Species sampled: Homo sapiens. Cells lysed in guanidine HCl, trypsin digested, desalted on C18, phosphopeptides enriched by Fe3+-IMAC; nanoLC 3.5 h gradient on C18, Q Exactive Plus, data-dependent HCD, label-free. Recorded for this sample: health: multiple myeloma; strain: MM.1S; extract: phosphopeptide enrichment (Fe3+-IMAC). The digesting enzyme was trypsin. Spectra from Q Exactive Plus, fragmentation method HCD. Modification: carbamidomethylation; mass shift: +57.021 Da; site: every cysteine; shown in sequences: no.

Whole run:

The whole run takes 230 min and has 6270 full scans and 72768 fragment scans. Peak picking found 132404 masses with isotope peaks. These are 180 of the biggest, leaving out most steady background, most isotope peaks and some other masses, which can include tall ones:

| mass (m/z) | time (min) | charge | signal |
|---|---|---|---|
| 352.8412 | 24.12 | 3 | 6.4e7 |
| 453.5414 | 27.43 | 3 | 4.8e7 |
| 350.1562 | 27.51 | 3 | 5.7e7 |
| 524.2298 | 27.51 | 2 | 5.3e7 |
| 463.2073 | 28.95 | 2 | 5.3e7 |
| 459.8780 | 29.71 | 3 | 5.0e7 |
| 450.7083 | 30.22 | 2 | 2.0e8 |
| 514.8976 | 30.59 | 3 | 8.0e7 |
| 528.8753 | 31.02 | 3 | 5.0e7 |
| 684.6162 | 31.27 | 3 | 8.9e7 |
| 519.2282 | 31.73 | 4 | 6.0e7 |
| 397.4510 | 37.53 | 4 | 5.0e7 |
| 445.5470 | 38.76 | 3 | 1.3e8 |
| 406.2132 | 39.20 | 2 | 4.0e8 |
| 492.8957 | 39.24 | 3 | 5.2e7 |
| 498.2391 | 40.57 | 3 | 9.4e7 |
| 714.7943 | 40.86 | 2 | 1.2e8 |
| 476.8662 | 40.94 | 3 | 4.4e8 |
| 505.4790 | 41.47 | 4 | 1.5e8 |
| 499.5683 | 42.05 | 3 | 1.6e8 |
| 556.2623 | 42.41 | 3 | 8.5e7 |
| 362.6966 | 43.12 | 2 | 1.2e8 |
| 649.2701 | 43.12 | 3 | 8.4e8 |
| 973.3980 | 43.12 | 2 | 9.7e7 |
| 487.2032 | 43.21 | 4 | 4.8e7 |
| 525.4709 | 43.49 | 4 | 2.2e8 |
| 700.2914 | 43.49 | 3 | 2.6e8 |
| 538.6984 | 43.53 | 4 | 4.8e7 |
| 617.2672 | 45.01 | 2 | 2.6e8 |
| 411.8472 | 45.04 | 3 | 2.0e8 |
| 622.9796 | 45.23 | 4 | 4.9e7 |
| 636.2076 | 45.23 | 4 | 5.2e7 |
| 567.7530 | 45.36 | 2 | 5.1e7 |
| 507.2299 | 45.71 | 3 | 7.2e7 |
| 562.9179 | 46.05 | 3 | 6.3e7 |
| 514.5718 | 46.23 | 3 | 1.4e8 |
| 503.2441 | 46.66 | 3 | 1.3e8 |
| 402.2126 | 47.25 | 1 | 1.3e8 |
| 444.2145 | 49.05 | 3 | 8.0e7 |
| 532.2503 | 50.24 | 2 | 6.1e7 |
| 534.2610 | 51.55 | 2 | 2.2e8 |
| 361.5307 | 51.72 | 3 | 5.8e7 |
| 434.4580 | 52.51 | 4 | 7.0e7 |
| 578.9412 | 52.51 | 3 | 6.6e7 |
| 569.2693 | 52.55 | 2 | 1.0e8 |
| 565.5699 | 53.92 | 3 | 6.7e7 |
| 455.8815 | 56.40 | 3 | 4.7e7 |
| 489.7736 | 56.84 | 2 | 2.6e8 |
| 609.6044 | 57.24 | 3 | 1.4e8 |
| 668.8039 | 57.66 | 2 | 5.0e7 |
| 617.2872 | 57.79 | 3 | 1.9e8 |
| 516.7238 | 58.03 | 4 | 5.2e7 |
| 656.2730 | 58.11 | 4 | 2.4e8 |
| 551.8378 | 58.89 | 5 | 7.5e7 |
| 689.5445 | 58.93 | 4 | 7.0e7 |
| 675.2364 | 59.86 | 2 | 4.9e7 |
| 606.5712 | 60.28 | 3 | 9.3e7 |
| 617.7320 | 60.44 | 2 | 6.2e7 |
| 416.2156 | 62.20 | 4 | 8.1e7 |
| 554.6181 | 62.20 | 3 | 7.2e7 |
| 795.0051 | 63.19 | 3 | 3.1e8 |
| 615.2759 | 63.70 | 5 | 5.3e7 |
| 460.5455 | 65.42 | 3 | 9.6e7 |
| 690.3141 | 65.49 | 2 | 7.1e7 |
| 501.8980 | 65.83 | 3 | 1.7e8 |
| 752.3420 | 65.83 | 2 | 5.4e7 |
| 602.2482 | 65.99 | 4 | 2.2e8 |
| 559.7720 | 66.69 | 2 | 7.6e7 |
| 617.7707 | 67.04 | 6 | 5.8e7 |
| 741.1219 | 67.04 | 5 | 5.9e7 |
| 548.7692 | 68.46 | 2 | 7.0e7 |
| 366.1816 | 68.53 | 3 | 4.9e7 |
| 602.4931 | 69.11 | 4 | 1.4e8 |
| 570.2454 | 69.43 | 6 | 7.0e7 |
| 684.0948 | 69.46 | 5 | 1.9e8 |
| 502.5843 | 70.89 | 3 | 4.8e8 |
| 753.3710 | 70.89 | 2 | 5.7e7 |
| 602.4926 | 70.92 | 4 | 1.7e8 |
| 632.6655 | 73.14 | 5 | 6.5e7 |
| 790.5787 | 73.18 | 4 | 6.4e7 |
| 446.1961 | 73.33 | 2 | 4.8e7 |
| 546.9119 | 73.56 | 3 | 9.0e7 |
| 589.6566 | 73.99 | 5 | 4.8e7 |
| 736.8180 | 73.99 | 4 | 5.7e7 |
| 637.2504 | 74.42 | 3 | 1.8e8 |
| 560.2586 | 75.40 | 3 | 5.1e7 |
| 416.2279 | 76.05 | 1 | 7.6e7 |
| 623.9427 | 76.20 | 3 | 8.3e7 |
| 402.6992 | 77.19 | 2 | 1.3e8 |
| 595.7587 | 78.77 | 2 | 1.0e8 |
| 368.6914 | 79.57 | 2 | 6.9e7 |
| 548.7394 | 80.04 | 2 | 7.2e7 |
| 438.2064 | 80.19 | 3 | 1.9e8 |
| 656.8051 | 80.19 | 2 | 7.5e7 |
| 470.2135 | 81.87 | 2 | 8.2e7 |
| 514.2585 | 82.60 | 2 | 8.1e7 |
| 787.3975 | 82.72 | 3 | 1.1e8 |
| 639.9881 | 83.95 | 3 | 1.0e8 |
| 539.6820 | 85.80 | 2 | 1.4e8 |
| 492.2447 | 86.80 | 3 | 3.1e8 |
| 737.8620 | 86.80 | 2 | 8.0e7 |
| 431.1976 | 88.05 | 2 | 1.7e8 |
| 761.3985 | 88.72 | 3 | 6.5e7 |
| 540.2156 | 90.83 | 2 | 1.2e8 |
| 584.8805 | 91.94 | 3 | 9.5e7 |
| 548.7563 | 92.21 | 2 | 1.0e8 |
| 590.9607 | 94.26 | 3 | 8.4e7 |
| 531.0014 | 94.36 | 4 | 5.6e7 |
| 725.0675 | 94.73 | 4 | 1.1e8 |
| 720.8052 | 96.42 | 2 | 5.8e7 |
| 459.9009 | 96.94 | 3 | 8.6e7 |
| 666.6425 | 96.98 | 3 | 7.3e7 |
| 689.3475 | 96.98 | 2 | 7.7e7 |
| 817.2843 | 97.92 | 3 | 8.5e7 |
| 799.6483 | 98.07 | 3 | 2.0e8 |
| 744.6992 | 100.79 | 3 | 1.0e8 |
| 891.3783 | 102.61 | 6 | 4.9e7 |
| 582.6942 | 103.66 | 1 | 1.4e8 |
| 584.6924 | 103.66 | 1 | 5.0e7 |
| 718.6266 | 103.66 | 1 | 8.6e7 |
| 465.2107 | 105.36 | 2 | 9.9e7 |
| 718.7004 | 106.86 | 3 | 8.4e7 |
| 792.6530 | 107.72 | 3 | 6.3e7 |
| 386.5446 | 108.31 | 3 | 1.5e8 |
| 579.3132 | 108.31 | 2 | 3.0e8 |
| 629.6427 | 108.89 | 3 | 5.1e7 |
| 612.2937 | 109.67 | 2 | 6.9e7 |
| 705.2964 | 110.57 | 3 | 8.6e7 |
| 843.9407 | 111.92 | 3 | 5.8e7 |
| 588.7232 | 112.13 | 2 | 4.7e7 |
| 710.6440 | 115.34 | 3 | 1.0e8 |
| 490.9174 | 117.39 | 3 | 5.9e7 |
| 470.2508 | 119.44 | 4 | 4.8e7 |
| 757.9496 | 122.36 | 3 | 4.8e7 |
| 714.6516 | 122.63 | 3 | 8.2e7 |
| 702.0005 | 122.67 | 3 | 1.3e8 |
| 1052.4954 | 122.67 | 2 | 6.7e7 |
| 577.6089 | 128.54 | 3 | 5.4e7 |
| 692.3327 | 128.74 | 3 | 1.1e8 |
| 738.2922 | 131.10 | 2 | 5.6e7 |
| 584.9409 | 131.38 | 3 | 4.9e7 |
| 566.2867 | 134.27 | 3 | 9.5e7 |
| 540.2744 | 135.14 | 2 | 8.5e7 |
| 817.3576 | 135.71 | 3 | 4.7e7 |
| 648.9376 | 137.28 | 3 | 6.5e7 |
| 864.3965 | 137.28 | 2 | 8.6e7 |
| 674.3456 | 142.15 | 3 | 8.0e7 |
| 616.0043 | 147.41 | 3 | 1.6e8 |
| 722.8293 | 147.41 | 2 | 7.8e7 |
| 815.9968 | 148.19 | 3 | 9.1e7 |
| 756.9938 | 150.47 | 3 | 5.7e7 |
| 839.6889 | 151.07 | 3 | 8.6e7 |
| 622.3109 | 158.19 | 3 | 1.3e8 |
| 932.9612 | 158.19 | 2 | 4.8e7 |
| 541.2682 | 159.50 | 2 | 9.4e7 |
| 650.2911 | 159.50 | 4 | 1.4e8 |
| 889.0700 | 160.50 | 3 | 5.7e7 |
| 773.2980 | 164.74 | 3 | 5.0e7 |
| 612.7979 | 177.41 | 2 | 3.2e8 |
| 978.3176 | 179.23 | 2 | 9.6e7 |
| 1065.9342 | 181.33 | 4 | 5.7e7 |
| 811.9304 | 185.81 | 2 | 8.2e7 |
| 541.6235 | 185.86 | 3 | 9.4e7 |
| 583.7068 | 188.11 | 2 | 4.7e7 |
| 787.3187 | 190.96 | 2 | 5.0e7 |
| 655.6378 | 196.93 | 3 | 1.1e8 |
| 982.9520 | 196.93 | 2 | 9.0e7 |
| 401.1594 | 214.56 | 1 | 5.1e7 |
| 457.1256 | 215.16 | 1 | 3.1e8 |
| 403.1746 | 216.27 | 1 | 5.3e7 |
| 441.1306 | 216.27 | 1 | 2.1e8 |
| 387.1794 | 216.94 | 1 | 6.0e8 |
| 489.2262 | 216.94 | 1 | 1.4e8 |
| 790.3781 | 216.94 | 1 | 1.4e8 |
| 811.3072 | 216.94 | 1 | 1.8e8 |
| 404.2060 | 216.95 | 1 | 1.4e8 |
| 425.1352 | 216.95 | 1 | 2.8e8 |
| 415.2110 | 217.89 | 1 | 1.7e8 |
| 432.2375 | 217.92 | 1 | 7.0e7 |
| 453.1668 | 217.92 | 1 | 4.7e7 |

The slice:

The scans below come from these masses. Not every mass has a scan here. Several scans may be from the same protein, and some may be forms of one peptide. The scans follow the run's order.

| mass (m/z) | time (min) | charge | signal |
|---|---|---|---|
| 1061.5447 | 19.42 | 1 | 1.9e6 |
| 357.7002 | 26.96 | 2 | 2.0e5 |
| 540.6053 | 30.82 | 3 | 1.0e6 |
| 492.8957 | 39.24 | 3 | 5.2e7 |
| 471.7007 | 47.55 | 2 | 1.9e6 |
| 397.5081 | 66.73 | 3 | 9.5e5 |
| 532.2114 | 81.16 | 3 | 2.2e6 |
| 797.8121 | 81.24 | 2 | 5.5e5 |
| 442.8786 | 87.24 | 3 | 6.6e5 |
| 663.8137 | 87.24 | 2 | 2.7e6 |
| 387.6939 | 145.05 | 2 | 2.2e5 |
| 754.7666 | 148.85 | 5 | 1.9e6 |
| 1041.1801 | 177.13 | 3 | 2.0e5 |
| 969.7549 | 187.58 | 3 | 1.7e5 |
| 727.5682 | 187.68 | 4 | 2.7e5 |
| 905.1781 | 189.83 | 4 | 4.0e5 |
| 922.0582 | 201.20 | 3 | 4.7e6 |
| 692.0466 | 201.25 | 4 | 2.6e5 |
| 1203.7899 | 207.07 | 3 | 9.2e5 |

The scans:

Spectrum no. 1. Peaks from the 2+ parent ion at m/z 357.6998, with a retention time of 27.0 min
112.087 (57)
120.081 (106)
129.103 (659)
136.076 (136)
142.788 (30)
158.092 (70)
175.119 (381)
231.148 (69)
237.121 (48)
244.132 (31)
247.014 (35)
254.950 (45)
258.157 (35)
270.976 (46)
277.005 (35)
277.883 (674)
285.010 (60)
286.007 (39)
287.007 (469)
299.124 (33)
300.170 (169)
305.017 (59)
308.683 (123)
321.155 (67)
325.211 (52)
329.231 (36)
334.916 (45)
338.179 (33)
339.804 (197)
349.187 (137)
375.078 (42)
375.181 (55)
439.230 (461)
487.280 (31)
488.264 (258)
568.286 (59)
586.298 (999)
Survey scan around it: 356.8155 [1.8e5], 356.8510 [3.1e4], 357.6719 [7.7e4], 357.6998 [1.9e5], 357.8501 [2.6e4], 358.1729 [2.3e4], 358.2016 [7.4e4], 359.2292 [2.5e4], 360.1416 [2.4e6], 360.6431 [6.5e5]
Putative peptide: unknown

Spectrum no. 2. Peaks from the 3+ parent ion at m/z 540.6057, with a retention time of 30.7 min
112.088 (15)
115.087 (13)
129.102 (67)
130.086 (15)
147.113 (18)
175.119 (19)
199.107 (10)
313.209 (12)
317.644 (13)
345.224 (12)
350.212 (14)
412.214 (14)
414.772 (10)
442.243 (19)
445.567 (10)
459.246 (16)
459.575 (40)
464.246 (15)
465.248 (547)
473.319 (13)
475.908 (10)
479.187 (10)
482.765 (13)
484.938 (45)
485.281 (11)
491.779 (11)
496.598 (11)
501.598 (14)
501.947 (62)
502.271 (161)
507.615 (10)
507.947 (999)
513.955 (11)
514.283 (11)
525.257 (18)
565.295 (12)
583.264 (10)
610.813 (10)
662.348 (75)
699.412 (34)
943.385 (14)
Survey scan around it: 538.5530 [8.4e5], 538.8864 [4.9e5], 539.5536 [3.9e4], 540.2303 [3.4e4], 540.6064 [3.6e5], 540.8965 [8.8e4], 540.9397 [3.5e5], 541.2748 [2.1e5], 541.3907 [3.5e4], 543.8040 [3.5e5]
Putative peptide: S(ph)RERPSQPEGLRK (55%); or SRERPS(ph)QPEGLRK (35%)
From: Eukaryotic translation initiation factor 4 gamma 1 (EIF4G1, Q04637)
Marked peaks (first sequence):
507.947 prec-98^3
129.102 y1-18
484.938 y12^3
699.412 y6
147.113 y1
525.257 b9-98^2
130.086 y1-17
112.088 imm(R-17)
350.212 y6^2
412.214 b7-98^2
473.319 y4

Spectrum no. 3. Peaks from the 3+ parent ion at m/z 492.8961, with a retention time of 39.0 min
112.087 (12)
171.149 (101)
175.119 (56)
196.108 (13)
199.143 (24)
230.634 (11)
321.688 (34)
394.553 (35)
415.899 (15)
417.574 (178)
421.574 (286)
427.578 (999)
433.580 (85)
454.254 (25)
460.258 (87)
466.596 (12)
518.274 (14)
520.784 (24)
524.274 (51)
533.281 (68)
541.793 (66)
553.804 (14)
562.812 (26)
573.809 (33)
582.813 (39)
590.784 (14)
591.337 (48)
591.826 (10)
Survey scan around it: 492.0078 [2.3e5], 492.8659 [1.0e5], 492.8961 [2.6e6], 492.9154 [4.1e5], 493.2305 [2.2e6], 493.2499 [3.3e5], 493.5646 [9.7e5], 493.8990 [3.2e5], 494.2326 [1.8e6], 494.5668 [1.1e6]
Putative peptide: VVQRSS(ph)LS(ph)RER (40%); or VVQRS(ph)SLS(ph)RER (40%); or VVQRS(ph)S(ph)LSRER (5%)
From: Eukaryotic translation initiation factor 4 gamma 1 (EIF4G1, Q04637)
Marked peaks (first sequence):
171.149 a2
460.258 y3
175.119 y1
321.688 y5-98^2
199.143 b2
590.784 y9-98^2
112.087 imm(R-17)
230.634 y3^2

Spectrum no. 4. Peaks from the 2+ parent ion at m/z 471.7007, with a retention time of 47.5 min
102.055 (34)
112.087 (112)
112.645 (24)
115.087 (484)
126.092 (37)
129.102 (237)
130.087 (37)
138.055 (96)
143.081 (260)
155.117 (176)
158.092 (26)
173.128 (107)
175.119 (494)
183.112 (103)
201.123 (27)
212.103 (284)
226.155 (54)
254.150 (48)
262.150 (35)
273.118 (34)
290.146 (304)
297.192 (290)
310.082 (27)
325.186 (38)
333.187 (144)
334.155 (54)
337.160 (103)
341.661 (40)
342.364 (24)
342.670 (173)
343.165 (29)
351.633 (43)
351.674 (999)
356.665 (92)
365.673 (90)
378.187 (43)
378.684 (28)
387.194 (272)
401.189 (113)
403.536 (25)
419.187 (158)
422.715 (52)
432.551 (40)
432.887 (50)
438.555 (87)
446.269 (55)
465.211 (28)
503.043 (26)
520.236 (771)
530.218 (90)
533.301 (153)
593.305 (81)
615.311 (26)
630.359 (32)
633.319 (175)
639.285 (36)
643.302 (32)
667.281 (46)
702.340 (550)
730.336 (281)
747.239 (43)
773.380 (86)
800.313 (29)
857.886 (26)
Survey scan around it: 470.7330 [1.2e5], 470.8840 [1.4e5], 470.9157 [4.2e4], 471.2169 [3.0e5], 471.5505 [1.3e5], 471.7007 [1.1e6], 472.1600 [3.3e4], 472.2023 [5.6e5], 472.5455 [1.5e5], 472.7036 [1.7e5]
Putative peptide: AAS(ph)LTEDR (99%)
From: Eukaryotic translation initiation factor 4 gamma 1 (EIF4G1, Q04637)
Marked peaks:
351.674 y6-98^2
520.236 y4
702.340 y6-98
175.119 y1
115.087 a2
290.146 y2
212.103 b3-98
387.194 y7-98^2
143.081 b2
633.319 y5
419.187 y3
112.087 imm(R-17)
773.380 y7-98
422.715 prec-98^2
325.186 b4-98
273.118 y2-17
102.055 imm(E)
800.313 y6
310.082 b3
615.311 y5-18
158.092 y1-17

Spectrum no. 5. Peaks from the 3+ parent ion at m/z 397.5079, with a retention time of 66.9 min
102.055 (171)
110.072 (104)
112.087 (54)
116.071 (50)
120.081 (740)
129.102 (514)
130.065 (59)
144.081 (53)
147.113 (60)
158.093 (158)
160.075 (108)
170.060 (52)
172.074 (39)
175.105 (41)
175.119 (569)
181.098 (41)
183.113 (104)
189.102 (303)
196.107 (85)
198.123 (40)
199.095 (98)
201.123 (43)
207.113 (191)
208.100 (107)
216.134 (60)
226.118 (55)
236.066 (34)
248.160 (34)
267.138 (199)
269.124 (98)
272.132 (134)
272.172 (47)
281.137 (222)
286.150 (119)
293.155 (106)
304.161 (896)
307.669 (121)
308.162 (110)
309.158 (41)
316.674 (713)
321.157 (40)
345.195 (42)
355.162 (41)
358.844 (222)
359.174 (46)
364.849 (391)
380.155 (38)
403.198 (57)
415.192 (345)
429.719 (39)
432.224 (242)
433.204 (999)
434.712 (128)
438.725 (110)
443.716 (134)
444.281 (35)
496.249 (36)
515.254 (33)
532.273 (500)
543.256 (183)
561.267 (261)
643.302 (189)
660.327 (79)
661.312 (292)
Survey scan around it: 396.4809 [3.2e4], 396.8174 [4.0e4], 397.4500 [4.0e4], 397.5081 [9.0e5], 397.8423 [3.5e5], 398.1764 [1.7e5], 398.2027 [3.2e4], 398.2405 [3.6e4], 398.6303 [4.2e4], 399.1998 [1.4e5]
Putative peptide: S(ph)FSKEVEER (70%); or SFS(ph)KEVEER (30%)
From: Eukaryotic translation initiation factor 4 gamma 1 (EIF4G1, Q04637)
Marked peaks (first sequence):
433.204 y3
304.161 y2
120.081 imm(F)
175.119 y1
532.273 y4
364.849 prec-98^3
415.192 y3-18
661.312 y5
561.267 b5-98
432.224 b4-98
281.137 b5-98^2
643.302 y5-18
102.055 imm(E)
158.093 y1-17
286.150 y2-18
438.725 y7^2
208.100 y3-18^2
216.134 SK internal
112.087 imm(R-17)
198.123 SK-18 internal
429.719 y7-18^2

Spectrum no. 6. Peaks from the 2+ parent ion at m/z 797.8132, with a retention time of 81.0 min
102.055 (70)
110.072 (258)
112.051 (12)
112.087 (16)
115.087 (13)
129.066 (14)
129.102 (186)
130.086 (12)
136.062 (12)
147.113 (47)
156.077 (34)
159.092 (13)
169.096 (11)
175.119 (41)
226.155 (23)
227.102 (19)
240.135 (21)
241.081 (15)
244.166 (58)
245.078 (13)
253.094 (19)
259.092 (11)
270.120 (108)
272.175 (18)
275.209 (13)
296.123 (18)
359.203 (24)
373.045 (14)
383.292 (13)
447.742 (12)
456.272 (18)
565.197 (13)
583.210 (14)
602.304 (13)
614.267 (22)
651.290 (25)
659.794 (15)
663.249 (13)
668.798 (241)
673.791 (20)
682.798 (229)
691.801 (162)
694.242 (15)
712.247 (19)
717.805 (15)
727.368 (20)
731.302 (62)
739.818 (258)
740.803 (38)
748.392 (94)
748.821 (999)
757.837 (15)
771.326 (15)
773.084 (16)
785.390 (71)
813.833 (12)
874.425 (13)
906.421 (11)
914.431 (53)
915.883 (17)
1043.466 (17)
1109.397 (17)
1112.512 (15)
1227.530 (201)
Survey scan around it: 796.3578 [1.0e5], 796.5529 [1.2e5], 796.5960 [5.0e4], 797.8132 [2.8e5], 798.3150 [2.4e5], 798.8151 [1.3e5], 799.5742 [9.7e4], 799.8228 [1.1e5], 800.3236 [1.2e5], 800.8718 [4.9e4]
Putative peptide: WLREAEEES(ph)DHN (99%)
From: Eukaryotic translation initiation factor 4 gamma 1 (EIF4G1, Q04637)
Marked peaks:
748.821 prec-98^2
110.072 imm(H)
682.798 b11-98^2
1227.530 b10-98
270.120 y2
785.390 b6
102.055 imm(E)
914.431 b7
614.267 b10-98^2
712.247 y6-98
253.094 y2-17
456.272 b3
272.175 a2
1043.466 b8
112.087 imm(R-17)
1112.512 b9-98
241.081 EE-18 internal
583.210 y5-98
159.092 imm(W)
663.249 b10^2
259.092 EE internal

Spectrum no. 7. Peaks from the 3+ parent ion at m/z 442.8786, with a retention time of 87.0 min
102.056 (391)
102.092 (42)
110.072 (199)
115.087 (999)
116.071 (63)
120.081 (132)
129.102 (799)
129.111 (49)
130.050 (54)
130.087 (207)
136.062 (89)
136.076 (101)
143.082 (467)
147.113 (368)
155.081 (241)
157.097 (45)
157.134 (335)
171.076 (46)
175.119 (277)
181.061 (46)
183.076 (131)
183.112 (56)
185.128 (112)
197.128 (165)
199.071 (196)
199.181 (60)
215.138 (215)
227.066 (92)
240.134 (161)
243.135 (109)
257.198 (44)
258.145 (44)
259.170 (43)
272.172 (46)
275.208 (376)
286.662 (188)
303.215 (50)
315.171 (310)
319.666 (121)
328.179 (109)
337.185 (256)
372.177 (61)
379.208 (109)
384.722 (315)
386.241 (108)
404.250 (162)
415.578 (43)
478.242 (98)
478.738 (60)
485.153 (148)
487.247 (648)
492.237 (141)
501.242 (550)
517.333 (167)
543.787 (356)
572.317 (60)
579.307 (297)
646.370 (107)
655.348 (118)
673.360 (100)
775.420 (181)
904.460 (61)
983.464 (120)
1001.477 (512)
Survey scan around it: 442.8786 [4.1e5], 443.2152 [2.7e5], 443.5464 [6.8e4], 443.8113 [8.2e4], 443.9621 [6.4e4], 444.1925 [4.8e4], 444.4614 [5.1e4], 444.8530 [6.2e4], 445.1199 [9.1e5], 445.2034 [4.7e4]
Putative peptide: AALS(ph)EEELEKK (99%)
From: Eukaryotic translation initiation factor 4 gamma 1 (EIF4G1, Q04637)
Marked peaks:
115.087 a2
129.102 y1-18
487.247 y8-98^2
143.082 b2
102.056 imm(E)
275.208 y2
147.113 y1
543.787 y9-98^2
579.307 y10-98^2
130.087 y1-17
775.420 y6
517.333 y4
404.250 y3
379.208 y6-18^2
386.241 y3-18
646.370 y5
372.177 EEL internal
904.460 y7
257.198 y2-18
259.170 y4^2

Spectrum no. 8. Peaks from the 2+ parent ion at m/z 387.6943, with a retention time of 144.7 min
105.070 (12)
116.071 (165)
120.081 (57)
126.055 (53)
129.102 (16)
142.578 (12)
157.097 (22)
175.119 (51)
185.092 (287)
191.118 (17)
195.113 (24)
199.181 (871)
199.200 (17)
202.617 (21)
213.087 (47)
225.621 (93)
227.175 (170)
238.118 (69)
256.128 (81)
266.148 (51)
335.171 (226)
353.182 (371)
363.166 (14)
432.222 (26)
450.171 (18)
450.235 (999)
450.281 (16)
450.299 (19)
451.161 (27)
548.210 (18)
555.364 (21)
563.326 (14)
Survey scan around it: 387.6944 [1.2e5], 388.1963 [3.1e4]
Putative peptide: LLPPAS(ph)P (35%); or LIPPAS(ph)P (30%); or ILPPAS(ph)P (30%)
From: Telomere length regulation protein TEL2 homolog (TELO2, Q9Y4R8) (or a close relative)
Marked peaks (first sequence):
450.235 y5-98
199.181 a2
353.182 y4-98
185.092 y2-98
227.175 b2
116.071 y1
256.128 y3-98
266.148 PPA internal
451.161 y4
195.113 PP internal
548.210 y5
563.326 y6-98

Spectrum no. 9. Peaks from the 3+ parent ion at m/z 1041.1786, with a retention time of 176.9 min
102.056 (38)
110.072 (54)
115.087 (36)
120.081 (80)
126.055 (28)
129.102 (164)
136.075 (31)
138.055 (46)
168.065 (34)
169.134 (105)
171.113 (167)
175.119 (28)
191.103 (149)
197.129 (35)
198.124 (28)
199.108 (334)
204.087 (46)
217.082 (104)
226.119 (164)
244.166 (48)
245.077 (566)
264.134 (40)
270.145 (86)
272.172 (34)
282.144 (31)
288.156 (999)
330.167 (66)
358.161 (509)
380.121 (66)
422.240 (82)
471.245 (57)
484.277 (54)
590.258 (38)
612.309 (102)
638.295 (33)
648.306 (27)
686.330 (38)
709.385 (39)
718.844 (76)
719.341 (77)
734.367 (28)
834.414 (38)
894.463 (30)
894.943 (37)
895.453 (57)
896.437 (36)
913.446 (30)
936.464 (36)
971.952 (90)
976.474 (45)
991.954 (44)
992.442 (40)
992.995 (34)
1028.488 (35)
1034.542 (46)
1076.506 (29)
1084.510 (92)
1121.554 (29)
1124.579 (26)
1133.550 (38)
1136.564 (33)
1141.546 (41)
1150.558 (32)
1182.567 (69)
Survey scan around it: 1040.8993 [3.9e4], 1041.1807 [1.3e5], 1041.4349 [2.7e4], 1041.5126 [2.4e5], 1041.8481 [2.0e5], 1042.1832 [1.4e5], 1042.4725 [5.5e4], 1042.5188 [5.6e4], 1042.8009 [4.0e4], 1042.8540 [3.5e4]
Putative peptide: DEILPTT(ph)PISEQKGGKPEPPAM(ox)PQPVPTA (55%); or DEILPT(ph)TPISEQKGGKPEPPAM(ox)PQPVPTA (20%); or DEILPTTPIS(ph)EQKGGKPEPPAM(ox)PQPVPTA (15%)
From: Small ribosomal subunit protein uS3 (RPS3, P23396)
Marked peaks (first sequence):
288.156 y3
245.077 b2
358.161 b3
199.108 PT internal
171.113 PT-28 internal
226.119 PQ internal
191.103 y2
169.134 PV-28 internal
217.082 a2
270.145 y3-18
422.240 PQPV internal
380.121 PTT(ph) internal
330.167 a3
471.245 b4
484.277 y5
709.385 y7
102.056 imm(E)
590.258 PTT(ph)PI internal
1133.550 b21^2
936.464 b17^2
197.129 PV internal
638.295 PPAM(ox)PQ internal
198.124 PQ-28 internal

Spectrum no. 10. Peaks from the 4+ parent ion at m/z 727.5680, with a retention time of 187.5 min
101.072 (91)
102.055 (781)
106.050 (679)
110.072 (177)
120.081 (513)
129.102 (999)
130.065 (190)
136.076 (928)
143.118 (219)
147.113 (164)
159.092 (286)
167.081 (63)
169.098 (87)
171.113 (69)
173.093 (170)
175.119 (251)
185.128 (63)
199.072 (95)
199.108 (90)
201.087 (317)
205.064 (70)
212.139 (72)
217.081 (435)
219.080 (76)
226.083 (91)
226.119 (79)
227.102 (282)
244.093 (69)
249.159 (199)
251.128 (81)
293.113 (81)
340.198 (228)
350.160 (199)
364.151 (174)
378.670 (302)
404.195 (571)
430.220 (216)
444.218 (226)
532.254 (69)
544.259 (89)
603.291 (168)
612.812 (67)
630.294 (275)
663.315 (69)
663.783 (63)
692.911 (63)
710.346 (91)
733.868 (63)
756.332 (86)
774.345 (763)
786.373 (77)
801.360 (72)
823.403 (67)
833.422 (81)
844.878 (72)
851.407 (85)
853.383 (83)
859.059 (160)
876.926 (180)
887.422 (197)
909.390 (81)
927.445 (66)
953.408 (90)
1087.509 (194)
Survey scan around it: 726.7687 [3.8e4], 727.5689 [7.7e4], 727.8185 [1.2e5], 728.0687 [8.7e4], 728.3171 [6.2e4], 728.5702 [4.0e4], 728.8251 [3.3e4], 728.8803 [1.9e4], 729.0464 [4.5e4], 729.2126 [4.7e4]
Putative peptide: KM(ox)GAPESGLAEYLFDKHTLGDS(ph)DNES (40%); or KM(ox)GAPESGLAEY(ph)LFDKHTLGDSDNES (20%); or KM(ox)GAPESGLAEYLFDKHT(ph)LGDSDNES (20%); or KM(ox)GAPESGLAEYLFDKHTLGDSDNES(ph) (10%)
From: Ferritin heavy chain (FTH1, P02794)
Marked peaks (first sequence):
136.076 imm(Y)
102.055 imm(E)
774.345 b8
106.050 y1
404.195 b4
120.081 imm(F)
217.081 y2-18
201.087 AE internal
378.670 b8-18^2
227.102 PE internal
630.294 b6
340.198 b4-64
444.218 b9^2
143.118 GL-28 internal
350.160 b7-18^2
887.422 b9
1087.509 b11
110.072 imm(H)
364.151 AEY internal
173.093 AE-28 internal
710.346 b8-64
226.083 NE-18 internal
199.108 PE-28 internal
544.259 b11^2
169.098 AP internal
756.332 b8-18
251.128 b5^2
293.113 EY internal
226.119 GAP internal
212.139 b2-64
205.064 M(ox)G internal
171.113 GL internal
244.093 NE internal
167.081 b3^2
185.128 LA internal

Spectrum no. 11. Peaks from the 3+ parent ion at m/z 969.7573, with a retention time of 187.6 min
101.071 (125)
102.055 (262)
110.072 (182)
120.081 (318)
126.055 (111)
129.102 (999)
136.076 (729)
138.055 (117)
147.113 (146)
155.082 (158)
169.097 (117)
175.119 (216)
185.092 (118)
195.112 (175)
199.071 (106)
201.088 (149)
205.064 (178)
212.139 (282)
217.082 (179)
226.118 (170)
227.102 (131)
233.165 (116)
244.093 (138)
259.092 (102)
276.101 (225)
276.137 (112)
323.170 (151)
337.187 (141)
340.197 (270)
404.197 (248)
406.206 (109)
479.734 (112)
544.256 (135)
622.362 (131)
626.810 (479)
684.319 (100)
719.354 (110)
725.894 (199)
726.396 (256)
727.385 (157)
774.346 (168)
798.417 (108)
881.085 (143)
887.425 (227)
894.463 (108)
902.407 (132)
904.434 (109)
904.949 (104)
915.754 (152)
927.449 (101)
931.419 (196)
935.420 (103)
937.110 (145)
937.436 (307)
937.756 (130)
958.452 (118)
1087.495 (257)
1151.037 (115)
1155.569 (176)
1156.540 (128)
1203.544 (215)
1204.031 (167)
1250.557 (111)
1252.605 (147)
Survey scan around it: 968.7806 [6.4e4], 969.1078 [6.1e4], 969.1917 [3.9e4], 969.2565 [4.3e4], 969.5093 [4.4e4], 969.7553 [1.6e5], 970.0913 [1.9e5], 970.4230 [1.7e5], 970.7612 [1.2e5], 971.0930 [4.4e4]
Putative peptide: KM(ox)GAPESGLAEYLFDKHTLGDS(ph)DNES (45%); or KM(ox)GAPESGLAEYLFDKHT(ph)LGDSDNES (35%); or KM(ox)GAPESGLAEYLFDKHTLGDSDNES(ph) (5%)
From: Ferritin heavy chain (FTH1, P02794)
Marked peaks (first sequence):
136.076 imm(Y)
120.081 imm(F)
937.436 b17-17^2
212.139 b2-64
340.197 b4-64
102.055 imm(E)
1087.495 b11
404.197 b4
887.425 b9
276.101 M(ox)GA internal
1203.544 y22-98^2
110.072 imm(H)
217.082 y2-18
226.118 GAP internal
774.346 b8
937.110 prec-98^3
544.256 b11^2
958.452 b10
479.734 b10^2
276.137 b2
1250.557 b12
894.463 b10-64

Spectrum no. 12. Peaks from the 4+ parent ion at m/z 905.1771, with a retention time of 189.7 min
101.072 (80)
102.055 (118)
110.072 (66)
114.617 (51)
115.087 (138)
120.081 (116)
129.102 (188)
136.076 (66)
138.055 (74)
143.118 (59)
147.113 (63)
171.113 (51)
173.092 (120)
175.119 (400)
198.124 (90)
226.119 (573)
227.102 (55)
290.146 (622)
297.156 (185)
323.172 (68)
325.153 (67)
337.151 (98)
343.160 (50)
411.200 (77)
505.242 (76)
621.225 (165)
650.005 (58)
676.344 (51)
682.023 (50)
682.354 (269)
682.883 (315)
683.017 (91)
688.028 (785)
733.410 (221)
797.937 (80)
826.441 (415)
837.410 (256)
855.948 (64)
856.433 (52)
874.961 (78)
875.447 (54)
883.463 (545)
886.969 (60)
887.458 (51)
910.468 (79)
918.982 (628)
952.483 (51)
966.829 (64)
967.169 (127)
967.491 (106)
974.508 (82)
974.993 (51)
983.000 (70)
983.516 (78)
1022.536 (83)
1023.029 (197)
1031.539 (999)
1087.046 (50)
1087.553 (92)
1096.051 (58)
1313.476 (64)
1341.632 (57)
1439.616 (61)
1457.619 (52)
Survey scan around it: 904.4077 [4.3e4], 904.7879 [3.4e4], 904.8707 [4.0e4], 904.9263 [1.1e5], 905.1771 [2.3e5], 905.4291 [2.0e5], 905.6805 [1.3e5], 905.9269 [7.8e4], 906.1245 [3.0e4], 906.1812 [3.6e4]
Putative peptide: TAST(ph)PT(ph)PPQTGGGLEPQANGETPQVAVIVRPDDR selected as M+1 (50%); or TAS(ph)TPT(ph)PPQTGGGLEPQANGETPQVAVIVRPDDR selected as M+1 (25%); or TAST(ph)PTPPQT(ph)GGGLEPQANGETPQVAVIVRPDDR selected as M+1 (5%); or something else (20%)
From: Eukaryotic translation initiation factor 4 gamma 1 (EIF4G1, Q04637), if the peptide is right
Marked peaks (first sequence):
1031.539 y19^2
688.028 y19^3
918.982 y17^2
290.146 y2
226.119 PQ internal
883.463 y16^2
826.441 y15^2
175.119 y1
682.883 y12^2
733.410 y13^2
1023.029 y19-17^2
297.156 PQA internal
621.225 b6-98
967.169 y28^3 13C
173.092 b2
102.055 imm(E)
1087.553 y20-17^2
198.124 PQ-28 internal
1022.536 y19-18^2
101.072 imm(Q)
797.937 y14^2
910.468 y17-17^2
411.200 PQAN internal
323.172 PPQ internal
1313.476 b13
966.829 y28^3
143.118 GL-28 internal
1096.051 y20^2
227.102 EP internal
1457.619 b15-98
171.113 GL internal
343.160 b4-98
1087.046 y20-18^2

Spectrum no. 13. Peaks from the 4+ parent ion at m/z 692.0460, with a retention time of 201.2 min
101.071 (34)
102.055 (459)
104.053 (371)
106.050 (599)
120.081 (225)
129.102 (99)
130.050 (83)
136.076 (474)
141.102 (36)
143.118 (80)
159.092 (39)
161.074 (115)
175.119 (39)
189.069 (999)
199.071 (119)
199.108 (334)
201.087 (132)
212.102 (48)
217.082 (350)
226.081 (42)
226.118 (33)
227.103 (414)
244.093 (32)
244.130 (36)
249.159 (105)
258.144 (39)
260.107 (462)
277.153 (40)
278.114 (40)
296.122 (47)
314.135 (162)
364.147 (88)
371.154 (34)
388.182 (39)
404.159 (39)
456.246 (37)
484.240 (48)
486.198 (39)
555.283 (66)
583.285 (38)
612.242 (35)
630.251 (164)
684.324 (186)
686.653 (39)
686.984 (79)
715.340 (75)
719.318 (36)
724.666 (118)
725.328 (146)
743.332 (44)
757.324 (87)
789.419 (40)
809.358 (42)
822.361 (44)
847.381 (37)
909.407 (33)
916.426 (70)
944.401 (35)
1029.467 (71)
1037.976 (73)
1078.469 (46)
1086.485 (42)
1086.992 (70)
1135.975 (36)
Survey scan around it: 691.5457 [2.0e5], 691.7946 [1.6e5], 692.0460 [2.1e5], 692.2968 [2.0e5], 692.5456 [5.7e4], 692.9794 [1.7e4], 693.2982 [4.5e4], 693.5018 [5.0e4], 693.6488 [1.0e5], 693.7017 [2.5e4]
Putative peptide: MGAPESGLAEYLFDKHTLGDS(ph)DNES selected as M+2 (50%); or MGAPESGLAEYLFDKHT(ph)LGDSDNES selected as M+2 (20%); or MGAPESGLAEY(ph)LFDKHTLGDSDNES selected as M+2 (15%); or MGAPESGLAEYLFDKHTLGDSDNES(ph) selected as M+2 (5%); or something else (10%)
From: Ferritin heavy chain (FTH1, P02794)
Marked peaks (first sequence):
189.069 b2
106.050 y1
136.076 imm(Y)
260.107 b3
102.055 imm(E)
227.103 PE internal
104.053 imm(M)
217.082 y2-18
199.108 PE-28 internal
120.081 imm(F)
630.251 b7
314.135 PES internal
725.328 b8-18
201.087 AE internal
161.074 a2
249.159 YL-28 internal
364.147 AEY internal
715.340 a8
484.240 PESGL internal
296.122 PES-18 internal
743.332 b8
226.081 NE-18 internal
277.153 YL internal
258.144 SGL internal
486.198 b5
244.130 DK internal
612.242 b7-18
371.154 PESG internal
226.118 GAP internal
244.093 NE internal

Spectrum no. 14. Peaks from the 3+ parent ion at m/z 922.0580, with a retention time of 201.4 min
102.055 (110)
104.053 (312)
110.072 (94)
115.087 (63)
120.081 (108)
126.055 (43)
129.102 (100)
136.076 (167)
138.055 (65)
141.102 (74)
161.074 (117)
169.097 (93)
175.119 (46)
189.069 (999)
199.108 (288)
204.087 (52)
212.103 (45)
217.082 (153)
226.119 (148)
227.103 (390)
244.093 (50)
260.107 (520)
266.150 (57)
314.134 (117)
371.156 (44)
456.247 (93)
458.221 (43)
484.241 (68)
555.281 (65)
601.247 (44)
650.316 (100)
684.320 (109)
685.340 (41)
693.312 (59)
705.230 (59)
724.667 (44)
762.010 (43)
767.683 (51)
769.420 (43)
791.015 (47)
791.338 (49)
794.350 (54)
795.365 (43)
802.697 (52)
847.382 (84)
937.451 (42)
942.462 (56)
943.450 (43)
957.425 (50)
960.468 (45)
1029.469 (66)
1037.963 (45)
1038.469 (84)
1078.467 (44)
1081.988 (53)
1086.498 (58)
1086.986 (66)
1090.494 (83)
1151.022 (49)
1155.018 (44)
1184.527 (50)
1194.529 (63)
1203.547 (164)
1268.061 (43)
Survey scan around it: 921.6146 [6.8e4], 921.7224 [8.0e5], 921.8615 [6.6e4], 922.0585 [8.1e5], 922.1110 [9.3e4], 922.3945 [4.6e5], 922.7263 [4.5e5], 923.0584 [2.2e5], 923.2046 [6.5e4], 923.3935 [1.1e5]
Putative peptide: MGAPESGLAEYLFDKHTLGDS(ph)DNES selected as M+1 (25%); or MGAPESGLAEYLFDKHTLGDSDNES(ph) selected as M+1 (15%); or MGAPESGLAEYLFDKHT(ph)LGDSDNES selected as M+1 (10%); or something else (50%)
From: Ferritin heavy chain (FTH1, P02794), if the peptide is right
Marked peaks (first sequence):
189.069 b2
260.107 b3
227.103 PE internal
104.053 imm(M)
199.108 PE-28 internal
136.076 imm(Y)
1203.547 y22-98^2
217.082 y2-18
226.119 GAP internal
314.134 PES internal
161.074 a2
102.055 imm(E)
120.081 imm(F)
110.072 imm(H)
169.097 AP internal
1090.494 y20-98^2
141.102 AP-28 internal
484.241 PESGL internal
555.281 PESGLA internal
705.230 y7-98
1184.527 y11-98
244.093 NE internal
1155.018 y21-98^2
371.156 PESG internal

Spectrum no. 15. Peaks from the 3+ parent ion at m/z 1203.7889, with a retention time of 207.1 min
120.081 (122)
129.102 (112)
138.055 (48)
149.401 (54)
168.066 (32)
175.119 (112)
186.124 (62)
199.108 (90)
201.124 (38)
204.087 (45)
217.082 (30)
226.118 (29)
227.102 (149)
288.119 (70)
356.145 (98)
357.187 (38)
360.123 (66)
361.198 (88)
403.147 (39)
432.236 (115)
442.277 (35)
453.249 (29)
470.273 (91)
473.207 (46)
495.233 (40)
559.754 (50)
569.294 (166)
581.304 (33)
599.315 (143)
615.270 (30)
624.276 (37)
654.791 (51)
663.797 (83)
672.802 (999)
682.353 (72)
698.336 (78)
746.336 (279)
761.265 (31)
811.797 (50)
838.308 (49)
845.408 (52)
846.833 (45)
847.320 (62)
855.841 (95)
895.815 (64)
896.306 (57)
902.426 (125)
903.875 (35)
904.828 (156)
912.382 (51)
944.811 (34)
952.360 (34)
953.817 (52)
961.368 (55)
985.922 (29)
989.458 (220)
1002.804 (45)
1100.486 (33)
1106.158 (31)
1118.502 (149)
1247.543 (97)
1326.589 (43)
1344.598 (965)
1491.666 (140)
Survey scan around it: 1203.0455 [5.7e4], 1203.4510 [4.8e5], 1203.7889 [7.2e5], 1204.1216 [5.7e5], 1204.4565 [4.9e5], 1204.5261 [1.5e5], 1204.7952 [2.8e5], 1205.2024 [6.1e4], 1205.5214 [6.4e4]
Putative peptide: no confident match

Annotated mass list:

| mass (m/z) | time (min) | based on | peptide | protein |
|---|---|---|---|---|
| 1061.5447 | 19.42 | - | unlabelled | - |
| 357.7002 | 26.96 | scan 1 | unlabelled | - |
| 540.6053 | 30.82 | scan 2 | S(ph)RERPSQPEGLRK (site uncertain) | EIF4G1 |
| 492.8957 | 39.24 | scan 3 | VVQRSS(ph)LS(ph)RER (site uncertain) | EIF4G1 |
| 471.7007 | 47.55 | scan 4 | AAS(ph)LTEDR | EIF4G1 |
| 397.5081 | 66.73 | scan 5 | S(ph)FSKEVEER (site uncertain) | EIF4G1 |
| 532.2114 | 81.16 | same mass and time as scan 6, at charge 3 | WLREAEEES(ph)DHN | EIF4G1 |
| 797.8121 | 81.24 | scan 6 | WLREAEEES(ph)DHN | EIF4G1 |
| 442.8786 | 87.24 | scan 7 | AALS(ph)EEELEKK | EIF4G1 |
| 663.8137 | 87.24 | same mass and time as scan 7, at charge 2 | AALS(ph)EEELEKK | EIF4G1 |
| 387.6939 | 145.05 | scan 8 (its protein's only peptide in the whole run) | LLPPAS(ph)P (I or L uncertain) | TELO2 (or a close relative) (rests on one peptide) |
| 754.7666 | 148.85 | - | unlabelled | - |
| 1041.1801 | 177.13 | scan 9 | DEILPTT(ph)PISEQKGGKPEPPAM(ox)PQPVPTA (site uncertain) | RPS3 |
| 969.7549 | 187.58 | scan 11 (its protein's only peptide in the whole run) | KM(ox)GAPESGLAEYLFDKHTLGDS(ph)DNES (site uncertain) | FTH1 (rests on one peptide) |
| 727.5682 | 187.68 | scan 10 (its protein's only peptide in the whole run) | KM(ox)GAPESGLAEYLFDKHTLGDS(ph)DNES (site uncertain) | FTH1 (rests on one peptide) |
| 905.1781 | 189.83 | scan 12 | TAST(ph)PT(ph)PPQTGGGLEPQANGETPQVAVIVRPDDR selected as M+1 (only a guess) | EIF4G1, if the peptide is right |
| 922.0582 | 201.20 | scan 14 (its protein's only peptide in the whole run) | MGAPESGLAEYLFDKHTLGDS(ph)DNES selected as M+1 (only a guess) | FTH1, if the peptide is right (rests on one peptide) |
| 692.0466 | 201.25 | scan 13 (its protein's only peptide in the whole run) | MGAPESGLAEYLFDKHTLGDS(ph)DNES selected as M+2 (site uncertain) | FTH1 (rests on one peptide) |
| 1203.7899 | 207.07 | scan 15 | unlabelled | - |

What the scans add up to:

- Scans 2, 3, 4, 5, 6 and 7: 6 peptides of Eukaryotic translation initiation factor 4 gamma 1 (EIF4G1, Q04637). These scans cover residues 1140-1150, 1185-1214, 1235-1245 and 1588-1599 of its 1599 residues. Scan 12 may belong here too.
- Scans 10, 11 and 13: 2 peptides of Ferritin heavy chain (FTH1, P02794). These scans cover residues 158-183 of its 183 residues. Scan 14 may belong here too.